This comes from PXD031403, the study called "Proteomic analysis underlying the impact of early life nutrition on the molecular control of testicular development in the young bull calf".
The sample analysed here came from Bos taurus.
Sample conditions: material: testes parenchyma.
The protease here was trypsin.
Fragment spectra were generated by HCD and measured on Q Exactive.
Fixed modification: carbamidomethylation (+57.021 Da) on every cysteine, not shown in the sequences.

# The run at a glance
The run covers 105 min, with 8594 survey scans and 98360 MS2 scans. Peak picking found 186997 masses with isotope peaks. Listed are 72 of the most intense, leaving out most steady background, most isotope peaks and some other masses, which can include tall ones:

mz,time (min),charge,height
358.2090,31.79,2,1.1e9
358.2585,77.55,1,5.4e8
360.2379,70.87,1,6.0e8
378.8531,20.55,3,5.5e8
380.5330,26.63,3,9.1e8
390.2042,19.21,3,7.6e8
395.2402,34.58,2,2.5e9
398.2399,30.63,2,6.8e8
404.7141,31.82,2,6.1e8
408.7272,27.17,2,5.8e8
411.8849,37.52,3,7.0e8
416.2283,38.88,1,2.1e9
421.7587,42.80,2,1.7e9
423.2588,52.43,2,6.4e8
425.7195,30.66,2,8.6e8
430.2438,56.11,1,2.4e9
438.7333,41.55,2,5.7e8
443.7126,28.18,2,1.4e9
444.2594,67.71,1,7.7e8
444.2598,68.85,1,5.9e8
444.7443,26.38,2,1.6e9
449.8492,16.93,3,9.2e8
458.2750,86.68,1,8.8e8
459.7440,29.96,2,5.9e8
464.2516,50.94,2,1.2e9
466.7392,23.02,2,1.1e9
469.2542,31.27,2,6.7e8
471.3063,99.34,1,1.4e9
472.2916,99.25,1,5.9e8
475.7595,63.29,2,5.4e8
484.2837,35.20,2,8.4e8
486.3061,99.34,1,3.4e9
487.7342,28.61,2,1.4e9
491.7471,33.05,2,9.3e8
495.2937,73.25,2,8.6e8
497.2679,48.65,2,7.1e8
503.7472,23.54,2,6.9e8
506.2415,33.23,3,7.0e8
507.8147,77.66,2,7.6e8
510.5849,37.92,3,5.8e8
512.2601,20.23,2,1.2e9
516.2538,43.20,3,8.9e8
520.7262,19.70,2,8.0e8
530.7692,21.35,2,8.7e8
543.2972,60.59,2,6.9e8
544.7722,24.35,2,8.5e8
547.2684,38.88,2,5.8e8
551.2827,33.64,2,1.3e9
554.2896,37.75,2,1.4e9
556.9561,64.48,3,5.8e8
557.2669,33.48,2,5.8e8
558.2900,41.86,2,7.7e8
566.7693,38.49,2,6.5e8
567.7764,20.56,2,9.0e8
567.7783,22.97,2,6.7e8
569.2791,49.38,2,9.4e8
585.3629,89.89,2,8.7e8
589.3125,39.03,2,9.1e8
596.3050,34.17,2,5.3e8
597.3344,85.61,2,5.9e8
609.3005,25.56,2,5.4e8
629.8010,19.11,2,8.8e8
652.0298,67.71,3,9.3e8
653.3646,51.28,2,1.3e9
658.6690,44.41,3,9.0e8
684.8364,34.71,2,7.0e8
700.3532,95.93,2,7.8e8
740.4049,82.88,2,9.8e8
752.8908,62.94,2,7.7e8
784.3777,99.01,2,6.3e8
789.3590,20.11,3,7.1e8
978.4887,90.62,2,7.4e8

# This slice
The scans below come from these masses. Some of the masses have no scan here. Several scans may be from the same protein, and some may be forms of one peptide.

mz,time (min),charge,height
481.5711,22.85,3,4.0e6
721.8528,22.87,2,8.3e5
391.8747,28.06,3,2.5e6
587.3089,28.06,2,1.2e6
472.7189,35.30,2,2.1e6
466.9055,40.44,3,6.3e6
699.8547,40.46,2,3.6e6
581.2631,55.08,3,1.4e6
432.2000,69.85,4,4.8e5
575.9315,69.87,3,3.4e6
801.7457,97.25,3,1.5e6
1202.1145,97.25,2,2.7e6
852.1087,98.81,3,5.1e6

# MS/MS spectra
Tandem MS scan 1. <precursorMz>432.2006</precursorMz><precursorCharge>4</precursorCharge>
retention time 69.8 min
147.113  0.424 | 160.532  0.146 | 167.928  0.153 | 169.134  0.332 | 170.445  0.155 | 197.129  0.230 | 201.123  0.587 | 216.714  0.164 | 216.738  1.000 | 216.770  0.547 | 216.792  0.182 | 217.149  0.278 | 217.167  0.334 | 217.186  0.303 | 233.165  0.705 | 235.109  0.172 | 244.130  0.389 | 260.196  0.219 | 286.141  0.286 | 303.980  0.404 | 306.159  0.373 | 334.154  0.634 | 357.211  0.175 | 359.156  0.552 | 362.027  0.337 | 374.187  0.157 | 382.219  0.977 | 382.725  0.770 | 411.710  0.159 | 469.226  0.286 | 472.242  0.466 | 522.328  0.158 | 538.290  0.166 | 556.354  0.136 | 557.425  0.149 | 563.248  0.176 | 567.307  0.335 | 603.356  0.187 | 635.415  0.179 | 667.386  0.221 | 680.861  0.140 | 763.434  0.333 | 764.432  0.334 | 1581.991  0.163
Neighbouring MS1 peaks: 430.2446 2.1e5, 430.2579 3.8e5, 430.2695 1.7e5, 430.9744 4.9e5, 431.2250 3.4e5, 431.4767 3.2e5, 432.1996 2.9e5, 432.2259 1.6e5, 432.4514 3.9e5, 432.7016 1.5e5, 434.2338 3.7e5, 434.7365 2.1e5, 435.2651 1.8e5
Ions assigned: 147.113 (y1 +K), 260.196 (y2 +L), 538.290 (y4 +DY), 411.710 (y6++ +FH), 469.226 (y7++ +D), 563.248 (y9++ +GM), 244.130 (b2 +KD), 359.156 (b3 +D), 472.242 (b4 +L)
Peptide matches:
  KDDLEGMDFHDYLK, firm, 99%

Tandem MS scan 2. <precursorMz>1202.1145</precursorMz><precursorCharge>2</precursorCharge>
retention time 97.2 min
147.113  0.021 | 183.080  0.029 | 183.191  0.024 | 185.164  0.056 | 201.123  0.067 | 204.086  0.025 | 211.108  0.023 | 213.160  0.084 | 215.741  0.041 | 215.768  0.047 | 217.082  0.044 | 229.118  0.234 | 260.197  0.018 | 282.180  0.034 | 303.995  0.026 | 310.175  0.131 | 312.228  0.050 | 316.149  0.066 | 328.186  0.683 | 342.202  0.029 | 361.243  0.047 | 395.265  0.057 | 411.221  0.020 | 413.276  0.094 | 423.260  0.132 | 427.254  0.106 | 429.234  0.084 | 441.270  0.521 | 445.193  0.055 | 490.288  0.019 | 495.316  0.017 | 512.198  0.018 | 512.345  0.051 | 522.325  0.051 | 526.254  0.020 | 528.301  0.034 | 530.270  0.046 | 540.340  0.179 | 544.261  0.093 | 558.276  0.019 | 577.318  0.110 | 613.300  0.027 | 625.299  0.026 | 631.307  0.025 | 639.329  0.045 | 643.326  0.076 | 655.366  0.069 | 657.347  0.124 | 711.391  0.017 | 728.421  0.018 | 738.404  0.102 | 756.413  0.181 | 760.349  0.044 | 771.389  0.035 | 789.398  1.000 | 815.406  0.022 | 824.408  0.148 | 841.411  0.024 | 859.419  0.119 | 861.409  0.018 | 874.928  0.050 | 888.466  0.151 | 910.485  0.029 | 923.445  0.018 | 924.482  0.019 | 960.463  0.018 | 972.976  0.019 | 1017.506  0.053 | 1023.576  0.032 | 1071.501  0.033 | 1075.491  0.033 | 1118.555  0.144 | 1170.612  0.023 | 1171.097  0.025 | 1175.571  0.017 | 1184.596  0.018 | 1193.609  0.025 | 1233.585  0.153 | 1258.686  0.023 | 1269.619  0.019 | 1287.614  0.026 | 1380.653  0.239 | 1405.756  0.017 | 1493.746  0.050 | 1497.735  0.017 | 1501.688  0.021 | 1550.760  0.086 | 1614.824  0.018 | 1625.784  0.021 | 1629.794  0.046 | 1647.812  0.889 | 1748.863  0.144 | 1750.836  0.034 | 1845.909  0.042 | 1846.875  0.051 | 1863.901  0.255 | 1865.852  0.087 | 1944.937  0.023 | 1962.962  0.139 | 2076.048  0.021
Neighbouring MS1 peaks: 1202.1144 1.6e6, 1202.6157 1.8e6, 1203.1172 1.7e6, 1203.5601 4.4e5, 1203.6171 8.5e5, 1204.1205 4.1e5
Ions assigned: 147.113 (y1 +K), 260.197 (y2 +L), 361.243 (y3 +T), 490.288 (y4 +E), 577.318 (y5 +S), 789.398 (y7 +PD), 888.466 (y8 +V), 1017.506 (y9 +E), 1118.555 (y10 +T), 1233.585 (y11 +D), 1380.653 (y12 +F), 1493.746 (y13 +L), 1550.760 (y14 +G), 1647.812 (y15 +P), 824.408 (y15++), 1748.863 (y16 +T), 874.928 (y16++), 1863.901 (y17 +D), 1962.962 (y18 +V), 2076.048 (y19 +I), 229.118 (b2 +EV), 328.186 (b3 +V), 441.270 (b4 +I), 540.340 (b5 +V), 655.366 (b6 +D), 756.413 (b7 +T), 910.485 (b9 +PG), 1023.576 (b10 +L), 1614.824 (b15), 771.389 (y7-H2O), 1629.794 (y15-H2O), 815.406 (y15-H2O++), 1846.875 (y17-NH3), 923.445 (y17-H2O++), 1944.937 (y18-H2O), 972.976 (y18-H2O++), 211.108 (b2-H2O), 310.175 (b3-H2O), 423.260 (b4-H2O), 522.325 (b5-H2O), 738.404 (b7-H2O), 1497.735 (b14-H2O), 201.123 (a2), 413.276 (a4), 512.345 (a5), 728.421 (a7), 1193.609 (precursor-NH3++), 185.164 (int. VI-CO), 213.160 (int. VI), 217.082 (int. DT), 312.228 (int. VVI), 316.149 (int. VDT), 427.254 (int. VIVD), 429.234 (int. IVDT), 445.193 (int. DTEV), 631.307 (int. PGLFDT)
Peptide matches:
  EVVIVDTPGLFDTEVPDSETLK, firm, 99%

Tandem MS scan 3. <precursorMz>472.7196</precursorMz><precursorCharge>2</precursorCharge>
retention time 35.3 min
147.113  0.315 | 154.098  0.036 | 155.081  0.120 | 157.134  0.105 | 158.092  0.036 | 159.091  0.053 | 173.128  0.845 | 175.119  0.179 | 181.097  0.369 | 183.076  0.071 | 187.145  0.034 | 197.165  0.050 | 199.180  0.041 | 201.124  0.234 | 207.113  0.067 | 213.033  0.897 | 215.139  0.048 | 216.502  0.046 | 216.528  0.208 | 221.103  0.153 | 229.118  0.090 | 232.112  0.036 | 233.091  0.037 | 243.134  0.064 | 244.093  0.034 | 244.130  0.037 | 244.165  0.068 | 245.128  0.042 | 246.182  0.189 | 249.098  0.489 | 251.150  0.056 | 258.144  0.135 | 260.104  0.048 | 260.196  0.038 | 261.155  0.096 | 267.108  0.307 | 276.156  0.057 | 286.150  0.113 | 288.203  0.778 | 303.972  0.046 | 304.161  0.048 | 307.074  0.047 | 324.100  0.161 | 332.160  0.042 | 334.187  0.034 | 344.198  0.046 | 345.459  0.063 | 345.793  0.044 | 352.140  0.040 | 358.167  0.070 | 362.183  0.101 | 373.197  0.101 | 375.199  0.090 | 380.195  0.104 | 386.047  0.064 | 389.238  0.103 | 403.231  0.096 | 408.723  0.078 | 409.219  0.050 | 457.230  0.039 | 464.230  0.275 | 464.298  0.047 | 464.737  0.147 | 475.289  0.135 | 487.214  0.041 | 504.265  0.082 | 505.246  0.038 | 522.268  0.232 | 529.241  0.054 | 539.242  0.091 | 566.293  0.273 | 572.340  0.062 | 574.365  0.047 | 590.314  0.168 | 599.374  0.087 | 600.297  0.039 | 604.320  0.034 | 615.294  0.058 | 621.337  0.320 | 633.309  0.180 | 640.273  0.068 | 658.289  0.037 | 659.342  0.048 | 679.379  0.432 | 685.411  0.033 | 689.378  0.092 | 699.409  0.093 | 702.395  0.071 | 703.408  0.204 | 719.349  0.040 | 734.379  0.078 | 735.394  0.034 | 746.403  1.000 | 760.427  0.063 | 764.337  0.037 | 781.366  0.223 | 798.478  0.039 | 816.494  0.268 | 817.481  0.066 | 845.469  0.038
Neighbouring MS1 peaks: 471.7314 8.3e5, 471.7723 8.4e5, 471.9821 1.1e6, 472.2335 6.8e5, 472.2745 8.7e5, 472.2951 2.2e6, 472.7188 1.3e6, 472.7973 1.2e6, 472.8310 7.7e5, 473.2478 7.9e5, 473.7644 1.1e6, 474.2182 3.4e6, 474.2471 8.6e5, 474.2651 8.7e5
Ions assigned: 147.113 (y1 +K), 261.155 (y2 +N), 375.199 (y3 +N), 522.268 (y4 +F), 621.337 (y5 +V), 781.366 (y6 +C), 324.100 (b2 +YC), 244.130 (y2-NH3), 358.167 (y3-NH3), 505.246 (y4-NH3), 764.337 (y6-NH3)
Peptide matches:
  YCVFNNK, good, 90%
Probably mixed in: EHIYDLR, 2+, precursor 473.24. Ions: 175.119 (y1), 267.108 (b2), 288.203 (y2), 380.195 (b3), 403.231 (y3), 566.293 (y4), 679.379 (y5)

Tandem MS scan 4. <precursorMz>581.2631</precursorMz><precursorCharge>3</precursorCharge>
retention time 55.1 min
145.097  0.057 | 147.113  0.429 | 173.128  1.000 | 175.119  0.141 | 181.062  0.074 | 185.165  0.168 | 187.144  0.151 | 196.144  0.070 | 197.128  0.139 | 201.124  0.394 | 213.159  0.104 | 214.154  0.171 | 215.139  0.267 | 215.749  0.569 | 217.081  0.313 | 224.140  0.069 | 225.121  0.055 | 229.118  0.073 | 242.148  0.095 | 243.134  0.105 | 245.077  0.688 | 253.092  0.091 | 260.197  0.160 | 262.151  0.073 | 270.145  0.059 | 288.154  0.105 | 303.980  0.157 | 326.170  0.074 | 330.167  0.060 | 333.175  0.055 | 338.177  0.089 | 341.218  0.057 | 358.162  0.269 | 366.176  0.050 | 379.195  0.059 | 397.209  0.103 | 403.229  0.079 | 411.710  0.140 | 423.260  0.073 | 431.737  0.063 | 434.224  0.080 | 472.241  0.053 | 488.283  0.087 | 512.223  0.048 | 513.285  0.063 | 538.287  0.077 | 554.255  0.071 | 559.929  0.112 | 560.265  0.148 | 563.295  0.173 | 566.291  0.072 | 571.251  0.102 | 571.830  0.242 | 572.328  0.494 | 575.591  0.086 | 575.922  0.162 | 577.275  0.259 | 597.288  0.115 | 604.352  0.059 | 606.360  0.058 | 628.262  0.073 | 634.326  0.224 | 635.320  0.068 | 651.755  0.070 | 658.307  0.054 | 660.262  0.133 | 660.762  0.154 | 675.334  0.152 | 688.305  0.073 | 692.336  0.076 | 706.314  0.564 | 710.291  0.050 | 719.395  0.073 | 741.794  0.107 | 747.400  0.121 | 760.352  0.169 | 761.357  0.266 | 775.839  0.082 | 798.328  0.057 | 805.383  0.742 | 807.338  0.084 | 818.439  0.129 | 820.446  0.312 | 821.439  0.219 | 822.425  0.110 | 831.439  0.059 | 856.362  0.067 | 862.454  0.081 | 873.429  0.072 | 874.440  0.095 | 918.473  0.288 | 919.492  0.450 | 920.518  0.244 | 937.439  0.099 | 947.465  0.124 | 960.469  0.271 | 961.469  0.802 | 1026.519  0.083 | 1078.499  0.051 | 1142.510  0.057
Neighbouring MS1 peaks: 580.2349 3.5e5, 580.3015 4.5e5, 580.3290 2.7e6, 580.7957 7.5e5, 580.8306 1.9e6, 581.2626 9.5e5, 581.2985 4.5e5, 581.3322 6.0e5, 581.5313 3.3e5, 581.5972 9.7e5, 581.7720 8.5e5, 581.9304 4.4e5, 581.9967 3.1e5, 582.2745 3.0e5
Compared with scan 1, the neutral mass is about 15.99 Da heavier. The peaks in common include that scan's b4, y1, y2, y4 and y6++. Shifted by that mass, divided by the ion's charge: scan 1's y9++ to 571.251.
Ions assigned: 147.113 (y1 +K), 260.197 (y2 +L), 423.260 (y3 +Y), 538.287 (y4 +D), 338.177 (y5++ +H), 411.710 (y6++ +F), 937.439 (y7 +D), 571.251 (y9++ +GM[+15.9949]), 807.338 (y13++), 472.241 (b4), 658.307 (b6 +EG), 660.262 (b11++), 741.794 (b12++ +Y), 798.328 (b13++ +L), 805.383 (y6-NH3), 856.362 (b8-CH4SO), 651.755 (b11-NH3++), 559.929 (precursor-CH4SO+++), 575.591 (precursor-NH3+++), 560.265 (precursor-CH4SO+++ isotope), 575.922 (precursor-NH3+++ isotope), 660.762 (b11++ isotope)
Peptide matches:
  KDDLEGM[+15.9949]DFHDYLK, firm, 99%
Probably mixed in: SISLYYTGEK, 2+, precursor 580.79. Ions: 201.124 (b2), 288.154 (b3), 333.175 (y3), 434.224 (y4), 597.288 (y5), 760.352 (y6), 873.429 (y7), 960.469 (y8)

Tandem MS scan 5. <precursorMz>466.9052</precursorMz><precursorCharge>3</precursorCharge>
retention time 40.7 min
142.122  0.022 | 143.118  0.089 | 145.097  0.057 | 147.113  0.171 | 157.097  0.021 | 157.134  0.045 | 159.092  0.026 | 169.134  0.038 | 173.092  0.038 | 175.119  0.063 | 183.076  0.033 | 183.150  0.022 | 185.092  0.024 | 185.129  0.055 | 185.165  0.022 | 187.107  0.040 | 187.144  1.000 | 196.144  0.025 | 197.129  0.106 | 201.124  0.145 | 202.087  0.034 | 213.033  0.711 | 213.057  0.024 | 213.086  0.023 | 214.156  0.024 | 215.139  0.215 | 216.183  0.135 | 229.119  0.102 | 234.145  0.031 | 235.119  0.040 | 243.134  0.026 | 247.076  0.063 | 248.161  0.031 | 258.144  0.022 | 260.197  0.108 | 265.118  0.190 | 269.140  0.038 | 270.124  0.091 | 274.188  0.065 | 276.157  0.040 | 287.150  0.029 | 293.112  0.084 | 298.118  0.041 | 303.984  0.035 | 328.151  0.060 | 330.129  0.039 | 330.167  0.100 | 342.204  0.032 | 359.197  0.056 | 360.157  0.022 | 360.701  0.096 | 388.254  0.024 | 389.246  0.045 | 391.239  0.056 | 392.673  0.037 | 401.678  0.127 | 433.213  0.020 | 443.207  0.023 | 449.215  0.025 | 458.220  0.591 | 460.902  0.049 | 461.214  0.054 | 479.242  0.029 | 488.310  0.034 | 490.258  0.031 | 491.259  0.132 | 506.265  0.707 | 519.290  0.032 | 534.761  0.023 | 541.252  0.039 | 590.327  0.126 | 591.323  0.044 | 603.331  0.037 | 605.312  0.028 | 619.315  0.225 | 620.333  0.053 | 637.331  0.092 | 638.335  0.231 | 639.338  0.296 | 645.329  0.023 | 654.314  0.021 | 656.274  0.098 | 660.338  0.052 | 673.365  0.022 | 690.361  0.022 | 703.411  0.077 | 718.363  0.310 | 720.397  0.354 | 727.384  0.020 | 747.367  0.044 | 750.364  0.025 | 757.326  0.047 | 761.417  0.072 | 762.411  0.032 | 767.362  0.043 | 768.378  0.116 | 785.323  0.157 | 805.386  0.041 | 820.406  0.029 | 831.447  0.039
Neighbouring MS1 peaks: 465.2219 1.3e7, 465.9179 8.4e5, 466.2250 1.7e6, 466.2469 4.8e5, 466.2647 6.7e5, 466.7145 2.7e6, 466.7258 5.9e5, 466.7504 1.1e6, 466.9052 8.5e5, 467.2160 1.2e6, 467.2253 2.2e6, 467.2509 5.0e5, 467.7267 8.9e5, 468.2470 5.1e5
Ions assigned: 147.113 (y1 +K), 234.145 (y2 +S), 519.290 (y4 +WV), 727.384 (y6 +AH), 479.242 (y8++ +TE), 638.335 (y5-H2O), 534.761 (y9-H2O++), 654.314 (b6-H2O), 214.156 (a2), 460.902 (precursor-H2O+++), 159.092 (imm. W)
Peptide matches:
  QLAETEAHWVSK, good, 90%
Probably mixed in: TLDDVIEK, 2+, precursor 466.75. Ions: 215.139 (b2), 276.157 (y2), 330.167 (b3), 488.310 (y4), 603.331 (y5), 718.363 (y6), 831.447 (y7)

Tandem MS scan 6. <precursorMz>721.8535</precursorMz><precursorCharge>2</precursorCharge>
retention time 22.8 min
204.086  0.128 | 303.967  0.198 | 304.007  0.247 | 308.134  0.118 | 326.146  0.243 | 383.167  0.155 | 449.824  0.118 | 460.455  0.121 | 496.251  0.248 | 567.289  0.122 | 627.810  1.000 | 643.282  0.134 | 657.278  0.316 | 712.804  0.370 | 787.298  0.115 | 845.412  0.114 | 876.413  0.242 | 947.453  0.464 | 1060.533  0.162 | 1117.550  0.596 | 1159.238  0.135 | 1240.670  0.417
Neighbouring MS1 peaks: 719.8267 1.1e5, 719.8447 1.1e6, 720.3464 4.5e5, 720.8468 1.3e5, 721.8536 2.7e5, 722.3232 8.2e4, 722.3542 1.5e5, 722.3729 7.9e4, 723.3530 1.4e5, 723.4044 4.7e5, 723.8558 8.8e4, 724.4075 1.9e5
Ions assigned: 876.413 (y8), 947.453 (y9 +A), 1060.533 (y10 +L), 1117.550 (y11 +G), 627.810 (y12++ +H), 326.146 (b3 +TSH), 383.167 (b4 +G), 496.251 (b5 +L), 567.289 (b6 +A), 308.134 (b3-H2O)
Peptide matches:
  TSHGLANSGDSQLR, good, 90%

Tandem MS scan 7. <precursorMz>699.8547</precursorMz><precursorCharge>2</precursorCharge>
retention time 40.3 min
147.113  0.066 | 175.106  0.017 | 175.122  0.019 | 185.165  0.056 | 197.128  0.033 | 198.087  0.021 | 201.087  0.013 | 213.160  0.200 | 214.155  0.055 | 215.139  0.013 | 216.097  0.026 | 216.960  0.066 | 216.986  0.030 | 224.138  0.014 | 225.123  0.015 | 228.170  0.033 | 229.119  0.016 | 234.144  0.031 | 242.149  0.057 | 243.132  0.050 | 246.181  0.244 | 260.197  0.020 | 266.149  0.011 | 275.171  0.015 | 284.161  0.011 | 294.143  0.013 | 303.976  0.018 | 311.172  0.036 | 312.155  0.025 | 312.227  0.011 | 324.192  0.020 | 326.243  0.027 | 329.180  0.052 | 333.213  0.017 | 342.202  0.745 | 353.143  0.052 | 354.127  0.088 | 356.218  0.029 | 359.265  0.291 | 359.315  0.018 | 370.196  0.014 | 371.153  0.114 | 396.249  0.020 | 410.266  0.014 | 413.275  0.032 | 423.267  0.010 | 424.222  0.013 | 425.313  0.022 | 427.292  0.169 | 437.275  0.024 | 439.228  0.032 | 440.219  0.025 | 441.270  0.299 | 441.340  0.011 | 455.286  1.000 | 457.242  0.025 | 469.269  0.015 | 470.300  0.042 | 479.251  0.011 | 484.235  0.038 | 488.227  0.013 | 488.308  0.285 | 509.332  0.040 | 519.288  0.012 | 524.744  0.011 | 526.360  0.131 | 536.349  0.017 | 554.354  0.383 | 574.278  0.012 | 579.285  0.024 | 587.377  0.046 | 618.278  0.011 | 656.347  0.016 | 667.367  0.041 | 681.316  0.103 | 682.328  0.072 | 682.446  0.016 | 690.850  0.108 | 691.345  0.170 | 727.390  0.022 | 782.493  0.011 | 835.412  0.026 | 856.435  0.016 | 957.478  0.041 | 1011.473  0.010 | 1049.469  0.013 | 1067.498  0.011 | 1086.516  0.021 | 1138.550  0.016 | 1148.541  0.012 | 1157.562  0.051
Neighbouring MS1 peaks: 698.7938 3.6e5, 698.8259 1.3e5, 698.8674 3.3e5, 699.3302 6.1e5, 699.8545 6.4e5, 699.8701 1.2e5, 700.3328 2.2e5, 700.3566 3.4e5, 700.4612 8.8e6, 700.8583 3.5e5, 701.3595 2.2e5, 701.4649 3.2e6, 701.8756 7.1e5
The same neutral mass as scan 5, at another charge and at about the same time. Shared peaks include that scan's y1, y2, y4, y6 and y8++.
Ions assigned: 147.113 (y1 +K), 234.144 (y2 +S), 333.213 (y3 +V), 519.288 (y4 +W), 656.347 (y5 +H), 727.390 (y6 +A), 856.435 (y7 +E), 957.478 (y8 +T), 479.251 (y8++), 1086.516 (y9 +E), 1157.562 (y10 +A), 579.285 (y10++), 242.149 (b2 +QL), 224.138 (b2-H2O), 225.123 (b2-NH3), 424.222 (b4-H2O), 1049.469 (b9-NH3), 524.744 (b9-H2O++), 1148.541 (b10-NH3), 574.278 (b10-H2O++), 618.278 (b11-NH3++), 214.155 (a2), 690.850 (precursor-H2O++), 691.345 (precursor-NH3++)
Peptide matches:
  QLAETEAHWVSK, good, 90%

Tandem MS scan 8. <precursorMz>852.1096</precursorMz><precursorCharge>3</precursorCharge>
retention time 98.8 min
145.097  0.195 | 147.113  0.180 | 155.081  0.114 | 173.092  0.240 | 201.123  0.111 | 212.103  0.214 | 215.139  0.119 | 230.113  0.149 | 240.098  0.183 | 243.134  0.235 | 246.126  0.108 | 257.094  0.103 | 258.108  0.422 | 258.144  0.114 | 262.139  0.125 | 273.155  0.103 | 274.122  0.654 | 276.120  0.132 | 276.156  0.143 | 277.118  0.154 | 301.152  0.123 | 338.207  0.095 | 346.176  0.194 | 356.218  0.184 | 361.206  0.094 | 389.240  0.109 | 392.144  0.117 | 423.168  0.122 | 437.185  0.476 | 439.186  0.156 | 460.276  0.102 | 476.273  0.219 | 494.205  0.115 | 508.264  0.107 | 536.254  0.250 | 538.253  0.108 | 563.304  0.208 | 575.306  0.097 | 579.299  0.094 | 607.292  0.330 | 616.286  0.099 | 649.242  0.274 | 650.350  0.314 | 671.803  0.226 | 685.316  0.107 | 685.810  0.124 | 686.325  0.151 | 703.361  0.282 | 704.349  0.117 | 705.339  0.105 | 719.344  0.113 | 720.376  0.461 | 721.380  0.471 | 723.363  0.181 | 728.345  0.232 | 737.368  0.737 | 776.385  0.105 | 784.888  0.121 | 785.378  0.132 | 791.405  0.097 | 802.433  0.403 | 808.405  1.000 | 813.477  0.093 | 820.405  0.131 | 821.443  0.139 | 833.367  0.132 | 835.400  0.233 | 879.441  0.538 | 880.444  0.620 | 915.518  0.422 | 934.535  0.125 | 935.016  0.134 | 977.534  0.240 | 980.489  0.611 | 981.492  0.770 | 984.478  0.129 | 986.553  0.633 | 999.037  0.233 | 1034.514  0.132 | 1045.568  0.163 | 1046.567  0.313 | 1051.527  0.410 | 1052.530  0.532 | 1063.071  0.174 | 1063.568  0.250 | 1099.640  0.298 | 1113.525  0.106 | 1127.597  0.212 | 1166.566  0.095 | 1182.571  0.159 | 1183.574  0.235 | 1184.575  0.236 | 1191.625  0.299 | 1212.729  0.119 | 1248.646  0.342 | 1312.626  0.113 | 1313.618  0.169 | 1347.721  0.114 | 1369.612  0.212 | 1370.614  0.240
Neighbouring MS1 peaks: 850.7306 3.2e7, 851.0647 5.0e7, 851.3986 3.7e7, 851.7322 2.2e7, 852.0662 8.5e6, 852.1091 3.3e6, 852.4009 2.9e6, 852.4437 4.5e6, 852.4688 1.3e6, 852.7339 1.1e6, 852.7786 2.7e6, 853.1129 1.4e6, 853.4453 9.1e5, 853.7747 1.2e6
Ions assigned: 147.113 (y1 +K), 262.139 (y2 +D), 361.206 (y3 +V), 460.276 (y4 +V), 575.306 (y5 +D), 703.361 (y6 +Q), 802.433 (y7 +V), 915.518 (y8 +L), 986.553 (y9 +A), 1099.640 (y10 +L), 1212.729 (y11 +L), 813.477 (y14++ +REQ), 999.037 (y17++ +ENQ), 1063.071 (y18++ +Q), 1127.597 (y19++ +E), 1191.625 (y21++ +GA), 173.092 (b2 +AT), 230.113 (b3 +G), 301.152 (b4 +A), 671.803 (b12++), 728.345 (b13++ +L), 784.888 (b14++ +L), 820.405 (b15++ +A), 686.325 (y6-NH3), 155.081 (b2-H2O), 212.103 (b3-H2O), 719.344 (b13-H2O++), 776.385 (b14-NH3++), 981.492 (b18-H2O++), 145.097 (a2), 273.155 (a4), 240.098 (int. GAE-H2O), 258.108 (int. GAE), 1063.568 (y18++ isotope)
Peptide matches:
  ATGAEQENQREQLLALVQDVVDK, firm, 99%
Probably mixed in: LCYVALDFEQEMATAASSSSLEK, 3+, precursor 850.73. Ions: 274.122 (b2), 276.156 (y2), 389.240 (y3), 437.185 (b3), 476.273 (y4), 536.254 (b4), 563.304 (y5), 607.292 (b5), 720.376 (b6), 737.368 (y7), 808.405 (y8), 835.400 (b7), 879.441 (y9), 980.489 (y10), 1051.527 (y11), 1182.571 (y12)

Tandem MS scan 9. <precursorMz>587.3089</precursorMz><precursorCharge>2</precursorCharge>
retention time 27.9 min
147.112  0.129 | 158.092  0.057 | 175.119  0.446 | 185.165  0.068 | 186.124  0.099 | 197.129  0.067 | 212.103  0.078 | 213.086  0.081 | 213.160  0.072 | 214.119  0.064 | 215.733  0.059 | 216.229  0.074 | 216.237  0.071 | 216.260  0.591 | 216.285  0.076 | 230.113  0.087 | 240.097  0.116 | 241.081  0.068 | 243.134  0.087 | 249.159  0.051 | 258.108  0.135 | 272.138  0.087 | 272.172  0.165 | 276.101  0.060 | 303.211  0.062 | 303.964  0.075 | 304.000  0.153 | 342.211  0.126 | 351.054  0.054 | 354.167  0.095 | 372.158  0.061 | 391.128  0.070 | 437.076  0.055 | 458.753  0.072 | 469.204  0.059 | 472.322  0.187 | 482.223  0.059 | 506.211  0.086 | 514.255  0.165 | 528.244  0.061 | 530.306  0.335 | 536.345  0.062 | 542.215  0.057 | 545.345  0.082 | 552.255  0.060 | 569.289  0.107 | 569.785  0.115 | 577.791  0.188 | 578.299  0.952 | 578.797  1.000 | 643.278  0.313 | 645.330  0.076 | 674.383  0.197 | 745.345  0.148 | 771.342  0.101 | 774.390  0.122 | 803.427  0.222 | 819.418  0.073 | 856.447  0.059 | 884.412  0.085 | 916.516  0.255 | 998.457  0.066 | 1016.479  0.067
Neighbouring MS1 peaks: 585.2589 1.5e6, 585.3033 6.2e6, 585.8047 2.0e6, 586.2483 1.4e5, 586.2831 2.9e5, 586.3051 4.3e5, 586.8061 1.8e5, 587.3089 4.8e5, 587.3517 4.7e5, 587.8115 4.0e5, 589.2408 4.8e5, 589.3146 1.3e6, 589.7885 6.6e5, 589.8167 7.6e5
Ions assigned: 147.112 (y1 +K), 303.211 (y2 +R), 545.345 (y4 +EI), 674.383 (y5 +E), 803.427 (y6 +E), 916.516 (y7 +L), 458.753 (y7++), 258.108 (b2 +QE), 514.255 (b8++), 240.097 (b2-H2O), 241.081 (b2-NH3), 354.167 (b3-NH3), 482.223 (b4-H2O), 230.113 (a2), 578.299 (precursor-H2O++), 578.797 (precursor-NH3++), 243.134 (int. EL)
Peptide matches:
  QELEEEIRK, firm, 99%

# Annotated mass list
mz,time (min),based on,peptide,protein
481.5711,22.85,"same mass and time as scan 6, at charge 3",TSHGLANSGDSQLR,AIG1-type G domain-containing protein (A0A3Q1MAF9)
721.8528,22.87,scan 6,TSHGLANSGDSQLR,AIG1-type G domain-containing protein (A0A3Q1MAF9)
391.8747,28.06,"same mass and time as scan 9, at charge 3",QELEEEIRK,a variant or close relative of AIG1-type G domain-containing protein (A0A3Q1MAF9)
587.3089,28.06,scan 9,QELEEEIRK,a variant or close relative of AIG1-type G domain-containing protein (A0A3Q1MAF9)
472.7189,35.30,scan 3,YCVFNNK,AIG1-type G domain-containing protein (A0A3Q1MAF9)
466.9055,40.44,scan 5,QLAETEAHWVSK,AIG1-type G domain-containing protein (A0A3Q1MAF9)
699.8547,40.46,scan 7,QLAETEAHWVSK,AIG1-type G domain-containing protein (A0A3Q1MAF9)
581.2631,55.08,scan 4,KDDLEGM[+15.9949]DFHDYLK,AIG1-type G domain-containing protein (A0A3Q1MAF9)
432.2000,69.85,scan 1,KDDLEGMDFHDYLK,AIG1-type G domain-containing protein (A0A3Q1MAF9)
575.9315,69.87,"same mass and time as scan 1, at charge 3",KDDLEGMDFHDYLK,AIG1-type G domain-containing protein (A0A3Q1MAF9)
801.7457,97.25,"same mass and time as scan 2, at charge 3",EVVIVDTPGLFDTEVPDSETLK,AIG1-type G domain-containing protein (A0A3Q1MAF9)
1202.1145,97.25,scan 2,EVVIVDTPGLFDTEVPDSETLK,AIG1-type G domain-containing protein (A0A3Q1MAF9)
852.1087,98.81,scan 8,ATGAEQENQREQLLALVQDVVDK,AIG1-type G domain-containing protein (A0A3Q1MAF9)

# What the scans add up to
- Scans 1, 2, 3, 4, 5, 6, 7, 8 and 9: 7 peptides of AIG1-type G domain-containing protein (LOC768255, A0A3Q1MAF9) or of its close relatives.